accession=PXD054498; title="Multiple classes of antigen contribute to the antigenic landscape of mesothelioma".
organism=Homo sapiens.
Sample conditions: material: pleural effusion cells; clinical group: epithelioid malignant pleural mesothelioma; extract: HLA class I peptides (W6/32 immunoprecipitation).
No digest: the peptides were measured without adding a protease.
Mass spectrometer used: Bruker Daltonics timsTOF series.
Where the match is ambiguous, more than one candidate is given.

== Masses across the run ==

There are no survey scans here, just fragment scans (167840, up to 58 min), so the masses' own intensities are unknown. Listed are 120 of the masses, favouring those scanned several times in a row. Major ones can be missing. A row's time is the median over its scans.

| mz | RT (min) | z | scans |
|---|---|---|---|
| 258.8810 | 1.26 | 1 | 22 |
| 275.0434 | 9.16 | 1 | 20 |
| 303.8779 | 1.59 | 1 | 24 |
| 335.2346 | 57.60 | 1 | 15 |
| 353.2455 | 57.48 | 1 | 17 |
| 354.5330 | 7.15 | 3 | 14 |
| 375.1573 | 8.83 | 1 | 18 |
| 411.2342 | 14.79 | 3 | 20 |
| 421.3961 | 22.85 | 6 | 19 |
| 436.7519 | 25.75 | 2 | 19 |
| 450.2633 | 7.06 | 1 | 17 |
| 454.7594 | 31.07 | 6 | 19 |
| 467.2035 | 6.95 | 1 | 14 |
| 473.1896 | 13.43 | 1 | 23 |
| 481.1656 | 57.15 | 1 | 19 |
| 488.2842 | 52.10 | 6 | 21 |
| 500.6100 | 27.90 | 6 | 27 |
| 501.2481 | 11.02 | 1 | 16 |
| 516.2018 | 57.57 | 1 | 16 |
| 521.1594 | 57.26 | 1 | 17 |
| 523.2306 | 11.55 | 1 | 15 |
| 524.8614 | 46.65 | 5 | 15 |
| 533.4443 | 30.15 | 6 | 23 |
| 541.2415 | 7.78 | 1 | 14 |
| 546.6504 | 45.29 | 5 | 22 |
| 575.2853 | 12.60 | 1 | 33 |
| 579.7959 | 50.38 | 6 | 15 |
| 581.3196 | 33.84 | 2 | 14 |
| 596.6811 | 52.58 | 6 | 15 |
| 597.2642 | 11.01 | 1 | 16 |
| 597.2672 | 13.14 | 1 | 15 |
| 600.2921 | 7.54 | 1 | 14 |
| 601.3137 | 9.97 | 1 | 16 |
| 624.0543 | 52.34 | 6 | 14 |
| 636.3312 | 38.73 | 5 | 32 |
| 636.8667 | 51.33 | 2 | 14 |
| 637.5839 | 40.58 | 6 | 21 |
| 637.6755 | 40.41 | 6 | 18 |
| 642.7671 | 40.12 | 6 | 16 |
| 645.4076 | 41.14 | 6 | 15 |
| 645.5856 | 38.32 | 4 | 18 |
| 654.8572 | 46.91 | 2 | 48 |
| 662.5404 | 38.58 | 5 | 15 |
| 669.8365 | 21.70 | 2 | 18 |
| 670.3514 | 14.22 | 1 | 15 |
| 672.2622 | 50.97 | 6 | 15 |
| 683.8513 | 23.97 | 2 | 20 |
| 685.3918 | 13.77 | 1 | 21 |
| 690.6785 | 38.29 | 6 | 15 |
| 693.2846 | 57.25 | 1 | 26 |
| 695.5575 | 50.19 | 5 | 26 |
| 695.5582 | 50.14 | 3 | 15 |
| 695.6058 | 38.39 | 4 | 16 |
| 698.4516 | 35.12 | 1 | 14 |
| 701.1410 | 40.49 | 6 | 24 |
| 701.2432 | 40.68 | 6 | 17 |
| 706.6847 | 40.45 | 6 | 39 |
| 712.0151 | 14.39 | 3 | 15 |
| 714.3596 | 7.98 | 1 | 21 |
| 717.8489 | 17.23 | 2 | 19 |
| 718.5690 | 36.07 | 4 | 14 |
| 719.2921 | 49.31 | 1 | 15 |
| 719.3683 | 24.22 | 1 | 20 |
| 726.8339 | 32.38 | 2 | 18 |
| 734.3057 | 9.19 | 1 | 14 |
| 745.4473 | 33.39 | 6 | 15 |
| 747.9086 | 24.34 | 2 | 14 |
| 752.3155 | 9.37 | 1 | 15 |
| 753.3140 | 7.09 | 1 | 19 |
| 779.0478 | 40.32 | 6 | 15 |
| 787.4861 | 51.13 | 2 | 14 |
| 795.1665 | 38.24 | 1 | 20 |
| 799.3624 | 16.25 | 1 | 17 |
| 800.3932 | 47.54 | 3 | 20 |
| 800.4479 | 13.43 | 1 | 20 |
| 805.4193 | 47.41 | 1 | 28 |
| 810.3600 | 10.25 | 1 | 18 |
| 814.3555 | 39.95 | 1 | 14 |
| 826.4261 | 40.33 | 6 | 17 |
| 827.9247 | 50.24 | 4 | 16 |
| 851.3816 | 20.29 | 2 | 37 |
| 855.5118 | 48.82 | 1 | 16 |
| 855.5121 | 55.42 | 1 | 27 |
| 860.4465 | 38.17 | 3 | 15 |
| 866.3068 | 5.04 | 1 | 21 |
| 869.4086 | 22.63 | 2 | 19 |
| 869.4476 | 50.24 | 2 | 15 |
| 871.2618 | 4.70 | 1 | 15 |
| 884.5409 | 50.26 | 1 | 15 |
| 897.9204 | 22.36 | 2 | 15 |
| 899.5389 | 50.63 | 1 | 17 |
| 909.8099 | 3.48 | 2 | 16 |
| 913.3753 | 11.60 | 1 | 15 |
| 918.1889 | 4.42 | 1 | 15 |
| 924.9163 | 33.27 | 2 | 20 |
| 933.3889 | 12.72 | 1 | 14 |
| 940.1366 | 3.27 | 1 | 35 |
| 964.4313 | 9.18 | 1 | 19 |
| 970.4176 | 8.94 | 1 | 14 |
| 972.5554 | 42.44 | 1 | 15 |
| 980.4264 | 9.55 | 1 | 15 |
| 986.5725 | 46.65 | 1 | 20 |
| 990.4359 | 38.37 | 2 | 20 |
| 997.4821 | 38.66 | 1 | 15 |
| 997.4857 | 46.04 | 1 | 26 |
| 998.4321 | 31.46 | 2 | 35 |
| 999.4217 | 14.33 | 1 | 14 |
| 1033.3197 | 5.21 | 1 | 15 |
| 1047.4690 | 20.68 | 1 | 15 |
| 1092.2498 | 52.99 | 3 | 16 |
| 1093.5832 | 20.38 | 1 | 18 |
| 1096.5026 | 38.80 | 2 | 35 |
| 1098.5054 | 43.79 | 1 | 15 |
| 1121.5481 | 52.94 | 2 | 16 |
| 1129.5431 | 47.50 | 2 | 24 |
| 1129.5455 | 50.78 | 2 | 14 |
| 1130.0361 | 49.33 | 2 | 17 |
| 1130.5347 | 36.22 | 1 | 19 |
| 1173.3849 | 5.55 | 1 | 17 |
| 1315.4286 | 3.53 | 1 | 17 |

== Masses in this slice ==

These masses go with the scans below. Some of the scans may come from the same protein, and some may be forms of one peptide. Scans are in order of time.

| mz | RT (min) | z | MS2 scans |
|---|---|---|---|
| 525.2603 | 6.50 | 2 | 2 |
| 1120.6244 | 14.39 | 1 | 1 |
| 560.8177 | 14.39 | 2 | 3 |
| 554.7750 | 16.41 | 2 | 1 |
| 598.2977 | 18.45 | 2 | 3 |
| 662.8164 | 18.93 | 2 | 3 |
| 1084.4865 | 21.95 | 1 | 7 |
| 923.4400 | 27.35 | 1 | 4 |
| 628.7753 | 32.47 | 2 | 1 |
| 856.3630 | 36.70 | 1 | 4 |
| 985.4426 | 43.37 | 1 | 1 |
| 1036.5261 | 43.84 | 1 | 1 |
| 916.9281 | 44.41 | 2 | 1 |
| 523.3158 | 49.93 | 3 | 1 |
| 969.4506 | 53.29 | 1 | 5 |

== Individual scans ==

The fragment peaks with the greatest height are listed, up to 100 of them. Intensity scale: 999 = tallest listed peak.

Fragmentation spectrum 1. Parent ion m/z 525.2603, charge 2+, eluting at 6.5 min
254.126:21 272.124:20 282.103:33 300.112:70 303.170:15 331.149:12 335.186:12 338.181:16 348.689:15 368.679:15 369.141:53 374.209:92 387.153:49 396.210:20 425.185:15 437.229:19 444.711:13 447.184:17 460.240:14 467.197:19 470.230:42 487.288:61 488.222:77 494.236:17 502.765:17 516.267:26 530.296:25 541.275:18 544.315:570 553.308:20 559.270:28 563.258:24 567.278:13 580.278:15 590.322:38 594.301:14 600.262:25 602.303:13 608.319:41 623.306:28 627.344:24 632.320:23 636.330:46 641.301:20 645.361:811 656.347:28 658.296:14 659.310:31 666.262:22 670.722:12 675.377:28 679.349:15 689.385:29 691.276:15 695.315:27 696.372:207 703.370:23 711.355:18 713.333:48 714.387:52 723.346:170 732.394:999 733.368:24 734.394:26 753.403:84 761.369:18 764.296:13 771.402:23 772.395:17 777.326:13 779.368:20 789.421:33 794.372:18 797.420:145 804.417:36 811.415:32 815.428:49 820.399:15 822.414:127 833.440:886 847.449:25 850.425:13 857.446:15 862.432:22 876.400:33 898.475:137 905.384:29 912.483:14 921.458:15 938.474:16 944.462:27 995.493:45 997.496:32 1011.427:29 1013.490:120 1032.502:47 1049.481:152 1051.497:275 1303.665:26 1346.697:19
Fragment ions:
- 303.17: y2
- 374.21: y3
- 487.29: y4
- 544.32: y5
- 645.36: y6
- 732.39: y7
- 833.44: y8
- 627.34: y6-18
- 714.39: y7-18
- 815.43: y8-18
- 300.11: b3-18
- 387.15: b4-18
- 658.30: b7-18
Top hit: DTTSTGLAQR (99%)

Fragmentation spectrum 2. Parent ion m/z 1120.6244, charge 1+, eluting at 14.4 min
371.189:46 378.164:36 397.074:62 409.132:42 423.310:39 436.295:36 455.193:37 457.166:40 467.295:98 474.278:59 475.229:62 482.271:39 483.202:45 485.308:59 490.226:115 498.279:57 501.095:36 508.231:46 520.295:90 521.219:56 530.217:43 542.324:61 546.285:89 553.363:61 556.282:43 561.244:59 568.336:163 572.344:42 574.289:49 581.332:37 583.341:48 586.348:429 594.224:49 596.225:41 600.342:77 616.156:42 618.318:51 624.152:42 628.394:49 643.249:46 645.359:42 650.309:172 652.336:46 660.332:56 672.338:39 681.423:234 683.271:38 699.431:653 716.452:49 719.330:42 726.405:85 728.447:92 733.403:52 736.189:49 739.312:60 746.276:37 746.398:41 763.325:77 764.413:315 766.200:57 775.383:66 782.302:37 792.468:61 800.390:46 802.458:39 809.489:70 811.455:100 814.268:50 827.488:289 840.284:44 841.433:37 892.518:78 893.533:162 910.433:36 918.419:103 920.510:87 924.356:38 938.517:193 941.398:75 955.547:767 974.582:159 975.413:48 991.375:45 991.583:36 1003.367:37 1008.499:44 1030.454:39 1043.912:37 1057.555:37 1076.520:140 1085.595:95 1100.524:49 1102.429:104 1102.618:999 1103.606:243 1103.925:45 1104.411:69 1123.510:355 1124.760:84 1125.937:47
Fragment ions:
- 892.52: y7
- 991.58: y8
- 485.31: b4
- 586.35: b5
- 699.43: b6
- 827.49: b7
- 955.55: b8
- 618.32: y5-18
- 467.30: b4-18
- 568.34: b5-18
- 681.42: b6-18
- 938.52: b8-17
- 1102.62: precursor-18
- 1103.61: precursor-17
Top hit: EVKKTLQQF (90%); alternatively LSVKGTLQQF (10%)

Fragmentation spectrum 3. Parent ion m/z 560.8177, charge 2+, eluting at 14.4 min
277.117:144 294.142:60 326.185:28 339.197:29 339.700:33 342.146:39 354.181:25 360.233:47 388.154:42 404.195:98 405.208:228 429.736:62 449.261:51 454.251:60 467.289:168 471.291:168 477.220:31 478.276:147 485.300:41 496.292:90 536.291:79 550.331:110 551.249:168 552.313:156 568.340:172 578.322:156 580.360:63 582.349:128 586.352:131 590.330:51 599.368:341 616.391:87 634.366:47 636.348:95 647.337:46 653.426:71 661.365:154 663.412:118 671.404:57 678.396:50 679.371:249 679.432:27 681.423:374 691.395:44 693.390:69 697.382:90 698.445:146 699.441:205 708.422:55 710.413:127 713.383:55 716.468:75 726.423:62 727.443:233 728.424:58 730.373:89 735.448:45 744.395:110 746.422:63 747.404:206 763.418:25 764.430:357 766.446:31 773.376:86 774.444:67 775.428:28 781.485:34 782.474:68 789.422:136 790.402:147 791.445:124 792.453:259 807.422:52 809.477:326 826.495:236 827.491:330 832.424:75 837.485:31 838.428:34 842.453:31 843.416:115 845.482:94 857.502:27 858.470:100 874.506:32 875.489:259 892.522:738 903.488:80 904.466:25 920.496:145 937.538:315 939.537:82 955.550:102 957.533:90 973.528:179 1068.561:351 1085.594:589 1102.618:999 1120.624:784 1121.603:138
Same neutral mass as scan 2, in a different charge state and at about the same time. Recurring here: scan 2's b4, b5, b6, b7, b8 and y7.
Fragment ions:
- 294.14: y2
- 636.35: y5
- 764.43: y6
- 892.52: y7
- 496.29: y8^2
- 485.30: b4
- 586.35: b5
- 699.44: b6
- 827.49: b7
- 955.55: b8
- 478.28: b8^2
- 277.12: y2-17
- 404.20: y3-18
- 746.42: y6-18
- 747.40: y6-17
- 874.51: y7-18
- 875.49: y7-17
- 339.20: b3-18
- 467.29: b4-18
- 568.34: b5-18
- 681.42: b6-18
- 809.48: b7-18
- 937.54: b8-18
- 552.31: precursor-17^2
- 1120.62: precursor
- 471.29: internal KTLQ
Top hit: EVKKTLQQF (99%)

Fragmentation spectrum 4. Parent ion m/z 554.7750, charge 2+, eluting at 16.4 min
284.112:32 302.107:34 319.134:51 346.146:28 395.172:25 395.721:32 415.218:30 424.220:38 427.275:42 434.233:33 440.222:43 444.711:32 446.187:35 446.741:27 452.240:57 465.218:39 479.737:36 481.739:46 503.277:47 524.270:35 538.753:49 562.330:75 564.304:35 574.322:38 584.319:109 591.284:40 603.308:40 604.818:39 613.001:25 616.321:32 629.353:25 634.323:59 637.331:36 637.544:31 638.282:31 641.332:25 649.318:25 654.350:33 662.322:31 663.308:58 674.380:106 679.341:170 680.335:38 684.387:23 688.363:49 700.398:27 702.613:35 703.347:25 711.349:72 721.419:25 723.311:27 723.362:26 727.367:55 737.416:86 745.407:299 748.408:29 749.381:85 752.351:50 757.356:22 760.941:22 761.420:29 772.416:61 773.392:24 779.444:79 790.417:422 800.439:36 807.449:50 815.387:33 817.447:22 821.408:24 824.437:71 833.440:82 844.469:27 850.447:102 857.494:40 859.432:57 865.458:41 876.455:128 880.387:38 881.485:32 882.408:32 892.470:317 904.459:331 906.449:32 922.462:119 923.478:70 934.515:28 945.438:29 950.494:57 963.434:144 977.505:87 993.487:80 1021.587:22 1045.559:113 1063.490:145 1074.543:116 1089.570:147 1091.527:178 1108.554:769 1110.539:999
Fragment ions:
- 319.13: y2
- 674.38: y5
- 745.41: y6
- 892.47: y7
- 446.74: y7^2
- 591.28: b5
- 662.32: b6
- 790.42: b7
- 904.46: b8
- 302.11: y2-17
- 772.42: b7-18
- 773.39: b7-17
- 634.32: a6
- 876.46: a8
- 1108.55: precursor
- 427.28: internal ARAK
Top hit: DTFARAKNW (70%); alternatively ESFARAKNW (30%)

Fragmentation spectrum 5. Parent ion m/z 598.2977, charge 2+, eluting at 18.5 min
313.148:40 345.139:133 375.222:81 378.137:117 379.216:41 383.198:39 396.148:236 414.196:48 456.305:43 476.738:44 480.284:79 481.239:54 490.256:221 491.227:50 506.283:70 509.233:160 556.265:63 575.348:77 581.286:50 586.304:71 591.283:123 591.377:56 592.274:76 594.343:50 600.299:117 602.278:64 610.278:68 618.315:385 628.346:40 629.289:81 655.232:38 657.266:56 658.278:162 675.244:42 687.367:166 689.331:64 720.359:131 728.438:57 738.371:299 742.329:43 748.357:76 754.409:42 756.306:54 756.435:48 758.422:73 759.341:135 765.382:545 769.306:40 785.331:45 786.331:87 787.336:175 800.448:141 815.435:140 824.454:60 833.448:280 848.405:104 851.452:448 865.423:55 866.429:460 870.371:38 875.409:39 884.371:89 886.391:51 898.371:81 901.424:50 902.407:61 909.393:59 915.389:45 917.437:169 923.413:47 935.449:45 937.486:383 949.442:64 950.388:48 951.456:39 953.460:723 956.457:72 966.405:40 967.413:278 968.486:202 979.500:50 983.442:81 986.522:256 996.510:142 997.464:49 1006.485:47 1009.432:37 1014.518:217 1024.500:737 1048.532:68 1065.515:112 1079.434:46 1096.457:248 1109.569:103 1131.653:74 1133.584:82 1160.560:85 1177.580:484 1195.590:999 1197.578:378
Fragment ions:
- 345.14: y2
- 687.37: y5
- 800.45: y6
- 396.15: b3
- 509.23: b4
- 610.28: b5
- 738.37: b6
- 851.45: b7
- 1014.52: b8
- 1048.53: y8-18
- 378.14: b3-18
- 491.23: b4-18
- 592.27: b5-18
- 720.36: b6-18
- 833.45: b7-18
- 996.51: b8-18
- 481.24: a4
- 986.52: a8
- 1195.59: precursor
- 480.28: internal HITK
Top hit: EEHITKIYY (99%)

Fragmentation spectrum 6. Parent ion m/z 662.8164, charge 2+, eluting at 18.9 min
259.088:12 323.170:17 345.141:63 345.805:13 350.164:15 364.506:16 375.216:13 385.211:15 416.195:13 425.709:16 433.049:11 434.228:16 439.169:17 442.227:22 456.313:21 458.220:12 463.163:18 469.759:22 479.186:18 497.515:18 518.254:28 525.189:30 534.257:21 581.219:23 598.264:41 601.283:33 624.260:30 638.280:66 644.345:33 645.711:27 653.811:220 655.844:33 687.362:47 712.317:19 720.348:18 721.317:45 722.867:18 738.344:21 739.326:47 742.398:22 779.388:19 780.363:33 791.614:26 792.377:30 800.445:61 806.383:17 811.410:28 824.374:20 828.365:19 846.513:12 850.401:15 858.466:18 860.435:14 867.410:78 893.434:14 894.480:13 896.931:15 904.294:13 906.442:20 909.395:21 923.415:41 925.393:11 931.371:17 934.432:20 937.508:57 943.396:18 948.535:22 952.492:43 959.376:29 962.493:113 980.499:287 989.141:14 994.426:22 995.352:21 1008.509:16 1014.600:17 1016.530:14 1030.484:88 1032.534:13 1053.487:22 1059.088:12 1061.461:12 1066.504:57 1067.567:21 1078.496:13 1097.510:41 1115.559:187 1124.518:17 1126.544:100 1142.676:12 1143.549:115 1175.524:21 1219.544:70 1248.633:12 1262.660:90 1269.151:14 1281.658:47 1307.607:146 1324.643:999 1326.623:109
Relative to scan 5, the neutral mass is about 129.04 Da heavier. The peaks in common include that scan's y2, y5 and y6. Shifted by that mass: that scan's b3 to 525.19 (b4 here), b4 to 638.28 (b5 here), b5 to 739.33 (b6 here), b6 to 867.41 (b7 here), b7 to 980.50 (b8 here).
Fragment ions:
- 345.14: y2
- 458.22: y3
- 687.36: y5
- 800.45: y6
- 937.51: y7
- 259.09: b2
- 525.19: b4
- 638.28: b5
- 739.33: b6
- 867.41: b7
- 980.50: b8
- 1143.55: b9
- 721.32: b6-18
- 850.40: b7-17
- 962.49: b8-18
- 1126.54: b9-17
- 952.49: a8
- 1115.56: a9
- 653.81: precursor-18^2
- 1324.64: precursor
- 456.31: internal ITKI
Top hit: EEEHITKIYY (99%)

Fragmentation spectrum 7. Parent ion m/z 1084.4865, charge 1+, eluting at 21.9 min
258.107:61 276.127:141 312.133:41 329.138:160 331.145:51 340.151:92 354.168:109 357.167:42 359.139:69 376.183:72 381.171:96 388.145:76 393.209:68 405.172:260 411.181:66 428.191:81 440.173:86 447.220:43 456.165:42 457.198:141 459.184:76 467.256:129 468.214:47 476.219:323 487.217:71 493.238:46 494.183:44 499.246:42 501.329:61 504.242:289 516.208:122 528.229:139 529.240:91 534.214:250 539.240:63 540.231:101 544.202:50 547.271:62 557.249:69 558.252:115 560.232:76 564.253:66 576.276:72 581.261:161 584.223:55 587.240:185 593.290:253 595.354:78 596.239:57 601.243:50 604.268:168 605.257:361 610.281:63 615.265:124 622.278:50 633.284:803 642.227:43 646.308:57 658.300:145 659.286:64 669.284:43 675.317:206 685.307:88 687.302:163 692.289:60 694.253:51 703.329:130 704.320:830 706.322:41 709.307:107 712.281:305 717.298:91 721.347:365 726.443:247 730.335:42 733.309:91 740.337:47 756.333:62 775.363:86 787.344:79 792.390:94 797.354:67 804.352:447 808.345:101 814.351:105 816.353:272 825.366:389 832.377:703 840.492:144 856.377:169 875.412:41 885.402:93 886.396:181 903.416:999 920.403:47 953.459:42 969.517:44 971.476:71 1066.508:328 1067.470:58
Fragment ions:
- 381.17: y3
- 709.31: y6
- 856.38: y7
- 376.18: b3
- 504.24: b4
- 633.28: b5
- 704.32: b6
- 832.38: b7
- 903.42: b8
- 692.29: y6-17
- 487.22: b4-17
- 615.27: b5-18
- 885.40: b8-18
- 886.40: b8-17
- 875.41: a8
- 1067.47: precursor-17
- 329.14: internal QEA
- 405.17: internal EFQ
- 457.20: internal QEAQ
- 534.21: internal EFQE
Top hit: VEFQEAQAY (99%)
Probable second peptide in the scan: DENPQQLKL/1 at m/z 1084.56, with b4 456.17, y4 501.33, b5 584.22, b6 712.28, y6 726.44, b7 825.37, y7 840.49, b8 953.46, y8 969.52

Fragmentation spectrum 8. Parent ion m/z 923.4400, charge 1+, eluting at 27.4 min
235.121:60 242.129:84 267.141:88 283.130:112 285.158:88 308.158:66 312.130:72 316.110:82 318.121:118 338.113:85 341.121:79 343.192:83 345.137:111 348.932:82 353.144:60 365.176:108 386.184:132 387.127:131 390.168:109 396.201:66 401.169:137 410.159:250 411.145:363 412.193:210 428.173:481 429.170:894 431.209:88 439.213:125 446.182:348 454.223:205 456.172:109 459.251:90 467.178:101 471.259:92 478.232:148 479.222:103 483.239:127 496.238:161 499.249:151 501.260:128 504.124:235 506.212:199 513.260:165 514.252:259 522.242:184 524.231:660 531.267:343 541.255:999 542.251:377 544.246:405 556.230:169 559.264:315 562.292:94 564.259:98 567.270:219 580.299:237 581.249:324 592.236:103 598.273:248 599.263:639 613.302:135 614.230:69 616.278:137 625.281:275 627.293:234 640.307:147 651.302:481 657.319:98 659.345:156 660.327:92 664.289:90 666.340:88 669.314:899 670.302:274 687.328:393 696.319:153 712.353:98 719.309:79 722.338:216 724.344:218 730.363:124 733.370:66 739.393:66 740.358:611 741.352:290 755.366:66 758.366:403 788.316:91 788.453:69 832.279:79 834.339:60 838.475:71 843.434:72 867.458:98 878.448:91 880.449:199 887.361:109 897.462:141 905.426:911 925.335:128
Fragment ions:
- 308.16: y3
- 365.18: y4
- 666.34: y7
- 345.14: b3
- 446.18: b4
- 559.26: b5
- 616.28: b6
- 687.33: b7
- 758.37: b8
- 428.17: b4-18
- 429.17: b4-17
- 541.26: b5-18
- 542.25: b5-17
- 598.27: b6-18
- 599.26: b6-17
- 669.31: b7-18
- 670.30: b7-17
- 740.36: b8-18
- 741.35: b8-17
- 531.27: a5
- 730.36: a8
- 905.43: precursor-18
- 318.12: internal EST
- 343.19: internal TIGA
- 431.21: internal ESTI
Top hit: QESTIGAAF (99%)

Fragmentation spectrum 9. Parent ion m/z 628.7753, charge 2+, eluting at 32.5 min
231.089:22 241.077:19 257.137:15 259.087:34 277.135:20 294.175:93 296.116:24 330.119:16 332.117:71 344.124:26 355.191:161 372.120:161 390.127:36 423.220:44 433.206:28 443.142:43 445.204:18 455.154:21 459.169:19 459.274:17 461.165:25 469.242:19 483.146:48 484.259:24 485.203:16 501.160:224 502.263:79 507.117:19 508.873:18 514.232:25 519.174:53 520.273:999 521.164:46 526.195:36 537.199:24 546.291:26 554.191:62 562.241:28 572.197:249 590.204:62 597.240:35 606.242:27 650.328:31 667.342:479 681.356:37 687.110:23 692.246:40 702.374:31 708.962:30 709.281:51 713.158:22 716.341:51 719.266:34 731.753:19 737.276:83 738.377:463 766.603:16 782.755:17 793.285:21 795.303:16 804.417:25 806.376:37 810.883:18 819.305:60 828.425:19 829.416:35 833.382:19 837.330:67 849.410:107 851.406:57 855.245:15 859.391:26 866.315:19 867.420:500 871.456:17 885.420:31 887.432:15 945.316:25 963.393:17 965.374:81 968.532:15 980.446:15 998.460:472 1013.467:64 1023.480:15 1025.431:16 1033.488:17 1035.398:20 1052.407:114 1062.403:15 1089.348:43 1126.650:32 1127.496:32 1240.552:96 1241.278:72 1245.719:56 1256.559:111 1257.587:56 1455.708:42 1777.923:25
Fragment ions:
- 294.18: y2
- 423.22: y3
- 520.27: y4
- 667.34: y5
- 738.38: y6
- 867.42: y7
- 998.46: y8
- 1127.50: y9
- 259.09: b2
- 390.13: b3
- 519.17: b4
- 590.20: b5
- 737.28: b6
- 502.26: y4-18
- 849.41: y7-18
- 980.45: y8-18
- 241.08: b2-18
- 372.12: b3-18
- 501.16: b4-18
- 572.20: b5-18
- 719.27: b6-18
- 709.28: a6
- 355.19: internal PEK
- 445.20: internal EAFP
- 461.17: internal EMEA
Top hit: EEMEAFPEKF (99%)

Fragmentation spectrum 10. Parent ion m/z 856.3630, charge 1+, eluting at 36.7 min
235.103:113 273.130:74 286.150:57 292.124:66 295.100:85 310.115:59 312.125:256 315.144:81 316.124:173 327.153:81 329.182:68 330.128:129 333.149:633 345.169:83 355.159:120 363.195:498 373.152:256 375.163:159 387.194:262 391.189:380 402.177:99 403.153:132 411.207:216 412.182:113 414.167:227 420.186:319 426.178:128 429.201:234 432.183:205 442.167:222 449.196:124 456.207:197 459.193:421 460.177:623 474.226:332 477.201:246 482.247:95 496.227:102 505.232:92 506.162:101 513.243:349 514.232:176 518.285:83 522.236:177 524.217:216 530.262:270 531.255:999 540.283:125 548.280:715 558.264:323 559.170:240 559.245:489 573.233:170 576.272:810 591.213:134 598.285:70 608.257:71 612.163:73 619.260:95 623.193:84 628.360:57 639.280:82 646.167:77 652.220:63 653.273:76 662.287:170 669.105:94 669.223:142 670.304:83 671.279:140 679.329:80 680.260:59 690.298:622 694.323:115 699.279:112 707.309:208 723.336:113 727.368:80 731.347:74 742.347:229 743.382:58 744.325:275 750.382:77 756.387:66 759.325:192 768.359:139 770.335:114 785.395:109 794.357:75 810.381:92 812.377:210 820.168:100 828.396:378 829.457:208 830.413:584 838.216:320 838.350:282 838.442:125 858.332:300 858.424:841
Fragment ions:
- 524.22: y5
- 671.28: y6
- 333.15: b3
- 420.19: b4
- 477.20: b5
- 576.27: b6
- 707.31: b7
- 653.27: y6-18
- 402.18: b4-18
- 403.15: b4-17
- 459.19: b5-18
- 460.18: b5-17
- 558.26: b6-18
- 559.25: b6-17
- 690.30: b7-17
- 548.28: a6
- 838.35: precursor-18
- 292.12: internal FSG
- 375.16: internal SGVM
- 391.19: internal FSGV
Top hit: NAFSGVMM (99%)

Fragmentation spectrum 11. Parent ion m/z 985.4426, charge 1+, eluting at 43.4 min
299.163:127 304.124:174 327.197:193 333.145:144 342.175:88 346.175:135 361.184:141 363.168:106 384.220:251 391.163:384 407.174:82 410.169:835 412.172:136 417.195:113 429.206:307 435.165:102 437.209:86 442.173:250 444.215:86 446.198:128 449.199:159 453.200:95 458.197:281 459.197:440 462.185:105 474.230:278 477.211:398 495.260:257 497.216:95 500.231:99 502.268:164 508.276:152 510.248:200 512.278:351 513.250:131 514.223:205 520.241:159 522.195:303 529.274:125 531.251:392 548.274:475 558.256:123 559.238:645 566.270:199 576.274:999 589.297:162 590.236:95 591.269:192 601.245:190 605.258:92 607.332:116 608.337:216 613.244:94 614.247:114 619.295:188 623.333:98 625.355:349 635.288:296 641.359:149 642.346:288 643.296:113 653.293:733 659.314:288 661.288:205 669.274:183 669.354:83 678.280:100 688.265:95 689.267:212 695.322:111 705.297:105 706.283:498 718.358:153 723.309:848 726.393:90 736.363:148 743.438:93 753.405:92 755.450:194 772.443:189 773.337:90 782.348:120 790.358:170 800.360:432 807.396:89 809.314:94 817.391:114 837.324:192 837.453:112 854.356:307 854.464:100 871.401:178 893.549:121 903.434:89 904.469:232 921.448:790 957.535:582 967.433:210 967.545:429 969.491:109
Compared with scan 10, this peptide measures about 129.08 Da heavier. Shared peaks include that scan's b3, b5 and b6. Shifted by that mass: scan 10's y5 to 653.29 (y6 here), y6 to 800.36 (y7 here).
Fragment ions:
- 410.17: y3
- 566.27: y5
- 653.29: y6
- 800.36: y7
- 871.40: y8
- 333.15: b3
- 477.21: b5
- 576.27: b6
- 723.31: b7
- 854.36: b8
- 346.18: y3-64
- 502.27: y5-64
- 589.30: y6-64
- 635.29: y6-18
- 736.36: y7-64
- 782.35: y7-18
- 807.40: y8-64
- 459.20: b5-18
- 558.26: b6-18
- 559.24: b6-17
- 659.31: b7-64
- 705.30: b7-18
- 706.28: b7-17
- 790.36: b8-64
- 837.32: b8-17
- 548.27: a6
- 695.32: a7
- 921.45: precursor-64
- 967.43: precursor-18
- 363.17: internal AFSG
- 391.16: internal SGVM[+15.9949]
- 435.17: internal GVM[+15.9949]M
Top hit: NAFSGVM[+15.9949]ML (99%)

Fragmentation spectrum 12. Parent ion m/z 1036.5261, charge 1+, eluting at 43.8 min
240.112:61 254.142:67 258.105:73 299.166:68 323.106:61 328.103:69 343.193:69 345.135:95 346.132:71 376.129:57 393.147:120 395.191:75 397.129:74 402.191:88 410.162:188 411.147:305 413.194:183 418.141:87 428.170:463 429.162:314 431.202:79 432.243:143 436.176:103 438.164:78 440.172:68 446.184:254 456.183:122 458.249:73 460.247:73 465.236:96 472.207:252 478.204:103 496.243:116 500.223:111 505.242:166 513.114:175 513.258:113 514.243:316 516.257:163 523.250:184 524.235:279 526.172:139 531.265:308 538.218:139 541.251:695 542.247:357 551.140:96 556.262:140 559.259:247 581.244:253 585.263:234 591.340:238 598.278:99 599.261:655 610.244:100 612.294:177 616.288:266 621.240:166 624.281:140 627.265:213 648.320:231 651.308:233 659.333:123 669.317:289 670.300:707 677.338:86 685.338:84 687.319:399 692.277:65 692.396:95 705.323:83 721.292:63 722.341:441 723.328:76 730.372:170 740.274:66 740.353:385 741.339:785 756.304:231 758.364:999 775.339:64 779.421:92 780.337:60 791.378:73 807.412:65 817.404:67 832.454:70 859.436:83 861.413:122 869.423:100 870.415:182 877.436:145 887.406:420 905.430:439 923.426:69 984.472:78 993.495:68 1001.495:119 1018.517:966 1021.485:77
Against scan 8, this peptide measures about 113.09 Da heavier. Recurring here: that scan's b3, b4, b5, b6, b7 and b8. Moved by the same mass: that scan's y7 to 779.42 (y8 here).
Fragment ions:
- 591.34: y6
- 692.40: y7
- 779.42: y8
- 258.11: b2
- 345.14: b3
- 446.18: b4
- 559.26: b5
- 616.29: b6
- 687.32: b7
- 758.36: b8
- 905.43: b9
- 541.25: b5-18
- 542.25: b5-17
- 598.28: b6-18
- 599.26: b6-17
- 669.32: b7-18
- 670.30: b7-17
- 740.35: b8-18
- 741.34: b8-17
- 887.41: b9-18
- 531.27: a5
- 659.33: a7
- 730.37: a8
- 877.44: a9
- 1018.52: precursor-18
- 343.19: internal TIGA
- 431.20: internal ESTI
Top hit: QESTIGAAFL (99%)

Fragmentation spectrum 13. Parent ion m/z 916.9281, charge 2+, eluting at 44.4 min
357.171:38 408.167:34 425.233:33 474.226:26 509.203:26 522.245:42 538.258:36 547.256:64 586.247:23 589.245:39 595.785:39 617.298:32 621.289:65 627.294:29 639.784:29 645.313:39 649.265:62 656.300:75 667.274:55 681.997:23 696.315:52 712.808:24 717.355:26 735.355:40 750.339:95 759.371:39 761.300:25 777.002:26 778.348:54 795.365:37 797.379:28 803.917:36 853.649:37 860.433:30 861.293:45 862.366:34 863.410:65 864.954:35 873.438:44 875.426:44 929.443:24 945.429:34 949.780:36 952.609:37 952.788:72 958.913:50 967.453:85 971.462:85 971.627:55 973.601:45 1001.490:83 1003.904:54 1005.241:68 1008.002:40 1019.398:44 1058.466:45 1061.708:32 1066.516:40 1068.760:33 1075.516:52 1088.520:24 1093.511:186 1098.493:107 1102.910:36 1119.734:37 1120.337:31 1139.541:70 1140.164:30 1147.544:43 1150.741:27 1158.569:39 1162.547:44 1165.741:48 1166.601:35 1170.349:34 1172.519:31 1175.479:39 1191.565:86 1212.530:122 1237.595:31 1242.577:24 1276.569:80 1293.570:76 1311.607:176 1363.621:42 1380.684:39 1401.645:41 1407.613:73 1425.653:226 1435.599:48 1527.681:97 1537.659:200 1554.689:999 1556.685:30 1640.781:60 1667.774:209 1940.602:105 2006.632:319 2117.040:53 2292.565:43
Fragment ions:
- 522.25: y4
- 735.36: y6
- 1166.60: y10
- 1237.60: y11
- 408.17: b3
- 509.20: b4
- 667.27: b6
- 795.37: b7
- 967.45: b9
- 1098.49: b10
- 1212.53: b11
- 1311.61: b12
- 656.30: b12^2
- 1425.65: b13
- 1554.69: b14
- 1667.77: b15
- 717.36: y6-18
- 649.27: b6-18
- 778.35: b7-17
- 1293.57: b12-18
- 1407.61: b13-18
- 1537.66: b14-17
- 357.17: internal NEI
Top hit: FMETSAKTAMNVNEIF (98%)

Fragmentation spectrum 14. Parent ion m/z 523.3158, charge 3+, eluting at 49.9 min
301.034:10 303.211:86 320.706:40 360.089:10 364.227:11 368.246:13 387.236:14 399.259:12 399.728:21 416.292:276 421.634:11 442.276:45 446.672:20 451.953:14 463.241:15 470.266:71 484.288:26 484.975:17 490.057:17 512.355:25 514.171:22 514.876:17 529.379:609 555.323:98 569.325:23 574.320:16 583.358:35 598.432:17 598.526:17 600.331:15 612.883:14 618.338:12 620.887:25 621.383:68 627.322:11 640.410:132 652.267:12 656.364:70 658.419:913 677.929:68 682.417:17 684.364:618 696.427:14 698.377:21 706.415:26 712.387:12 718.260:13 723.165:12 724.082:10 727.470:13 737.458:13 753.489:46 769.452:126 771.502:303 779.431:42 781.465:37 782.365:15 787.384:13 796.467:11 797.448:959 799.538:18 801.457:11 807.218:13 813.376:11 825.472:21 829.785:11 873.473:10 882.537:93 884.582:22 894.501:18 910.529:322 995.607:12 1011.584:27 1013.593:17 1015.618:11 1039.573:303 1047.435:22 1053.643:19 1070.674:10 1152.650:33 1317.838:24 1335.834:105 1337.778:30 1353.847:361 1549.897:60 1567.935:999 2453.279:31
Fragment ions:
- 303.21: y2
- 416.29: y3
- 529.38: y4
- 658.42: y5
- 771.50: y6
- 884.58: y7
- 620.89: y10^2
- 1353.85: y11
- 451.95: y11^3
- 484.98: y12^3
- 484.29: b4
- 555.32: b5
- 684.36: b6
- 797.45: b7
- 910.53: b8
- 1039.57: b9
- 1152.65: b10
- 512.36: y4-17
- 640.41: y5-18
- 320.71: y5-18^2
- 753.49: y6-18
- 995.61: y8-18
- 1335.83: y11-18
- 779.43: b7-18
- 656.36: a6
- 769.45: a7
- 882.54: a8
- 1011.58: a9
- 1567.94: precursor
- 470.27: internal IRAE
Top hit: DVIRAELLEIIKR (99%)

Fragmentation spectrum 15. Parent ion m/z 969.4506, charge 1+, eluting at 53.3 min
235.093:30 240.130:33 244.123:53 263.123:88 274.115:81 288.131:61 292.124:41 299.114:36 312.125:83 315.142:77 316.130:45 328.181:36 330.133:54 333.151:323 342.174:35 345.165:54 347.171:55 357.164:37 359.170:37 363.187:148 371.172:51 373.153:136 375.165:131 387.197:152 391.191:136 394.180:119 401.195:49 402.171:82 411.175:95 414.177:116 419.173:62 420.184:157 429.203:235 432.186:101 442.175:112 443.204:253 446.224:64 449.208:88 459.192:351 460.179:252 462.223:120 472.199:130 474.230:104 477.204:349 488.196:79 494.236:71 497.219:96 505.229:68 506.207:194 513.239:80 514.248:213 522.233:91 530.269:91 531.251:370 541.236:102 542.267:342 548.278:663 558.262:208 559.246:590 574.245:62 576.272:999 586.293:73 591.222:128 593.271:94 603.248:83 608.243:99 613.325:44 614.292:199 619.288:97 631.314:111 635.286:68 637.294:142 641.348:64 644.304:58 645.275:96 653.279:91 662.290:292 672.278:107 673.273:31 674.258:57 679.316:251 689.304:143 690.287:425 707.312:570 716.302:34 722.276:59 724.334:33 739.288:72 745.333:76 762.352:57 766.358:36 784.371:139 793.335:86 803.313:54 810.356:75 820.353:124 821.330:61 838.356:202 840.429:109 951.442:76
Relative to scan 11, the neutral mass is about 15.99 Da lighter. Recurring here: scan 11's b3, b5 and b6. Moved by the same mass: scan 11's b7 to 707.31, b8 to 838.36, y3 to 394.18, y6 to 637.29, y7 to 784.37.
Fragment ions:
- 394.18: y3
- 637.29: y6
- 784.37: y7
- 333.15: b3
- 420.18: b4
- 477.20: b5
- 576.27: b6
- 707.31: b7
- 838.36: b8
- 619.29: y6-18
- 766.36: y7-18
- 402.17: b4-18
- 459.19: b5-18
- 460.18: b5-17
- 558.26: b6-18
- 559.25: b6-17
- 689.30: b7-18
- 690.29: b7-17
- 821.33: b8-17
- 449.21: a5
- 548.28: a6
- 679.32: a7
- 810.36: a8
- 951.44: precursor-18
- 244.12: internal SGV
- 274.12: internal FSG-18
- 288.13: internal GVM
- 292.12: internal FSG
- 375.17: internal SGVM
- 391.19: internal FSGV
- 419.17: internal GVMM
Top hit: NAFSGVMML (99%)

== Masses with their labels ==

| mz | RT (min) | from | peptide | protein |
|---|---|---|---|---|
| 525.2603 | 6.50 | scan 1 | DTTSTGLAQR | PSMG4 |
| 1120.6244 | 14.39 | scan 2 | EVKKTLQQF | ECHDC1 |
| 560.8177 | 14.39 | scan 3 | EVKKTLQQF | ECHDC1 |
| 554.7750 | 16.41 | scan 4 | DTFARAKNW (uncertain) | RAB5C, if the peptide is right |
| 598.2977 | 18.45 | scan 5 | EEHITKIYY | DDX11 |
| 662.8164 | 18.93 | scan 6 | EEEHITKIYY | DDX11 |
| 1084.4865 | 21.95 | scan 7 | VEFQEAQAY | RAB5C |
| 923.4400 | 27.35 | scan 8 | QESTIGAAF | RAB5C (or a close relative) |
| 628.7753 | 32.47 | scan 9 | EEMEAFPEKF | PSMG4 |
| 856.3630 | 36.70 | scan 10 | NAFSGVMM | ECHDC1 |
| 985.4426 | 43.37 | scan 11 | NAFSGVM[+15.9949]ML | ECHDC1 |
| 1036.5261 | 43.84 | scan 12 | QESTIGAAFL | RAB5C (or a close relative) |
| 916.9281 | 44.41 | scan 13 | FMETSAKTAMNVNEIF | RAB5C |
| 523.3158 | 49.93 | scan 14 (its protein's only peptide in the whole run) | DVIRAELLEIIKR | DHX32 (rests on one peptide) |
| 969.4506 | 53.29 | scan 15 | NAFSGVMML | ECHDC1 |

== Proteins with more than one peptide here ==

- Scans 1 and 9: 2 peptides of Proteasome assembly chaperone 4 (PSMG4, Q5JS54). These scans cover residues 73-82 and 114-123 of its 123 residues.
- Scans 2, 3, 10, 11 and 15: 3 peptides of Ethylmalonyl-CoA decarboxylase (ECHDC1, Q9NTX5). These scans cover residues 42-50 and 76-84 of its 307 residues.
- Scans 5 and 6: 2 peptides of ATP-dependent DNA helicase DDX11 (DDX11, Q96FC9). These scans cover residues 222-231 of its 970 residues.
- Scans 7, 8, 12 and 13: 4 peptides of Ras-related protein Rab-5C (RAB5C, P51148). These scans cover residues 50-59, 144-152 and 160-175 of its 216 residues. 2 of the peptides could also come from a close relative. Scan 4 may belong here too.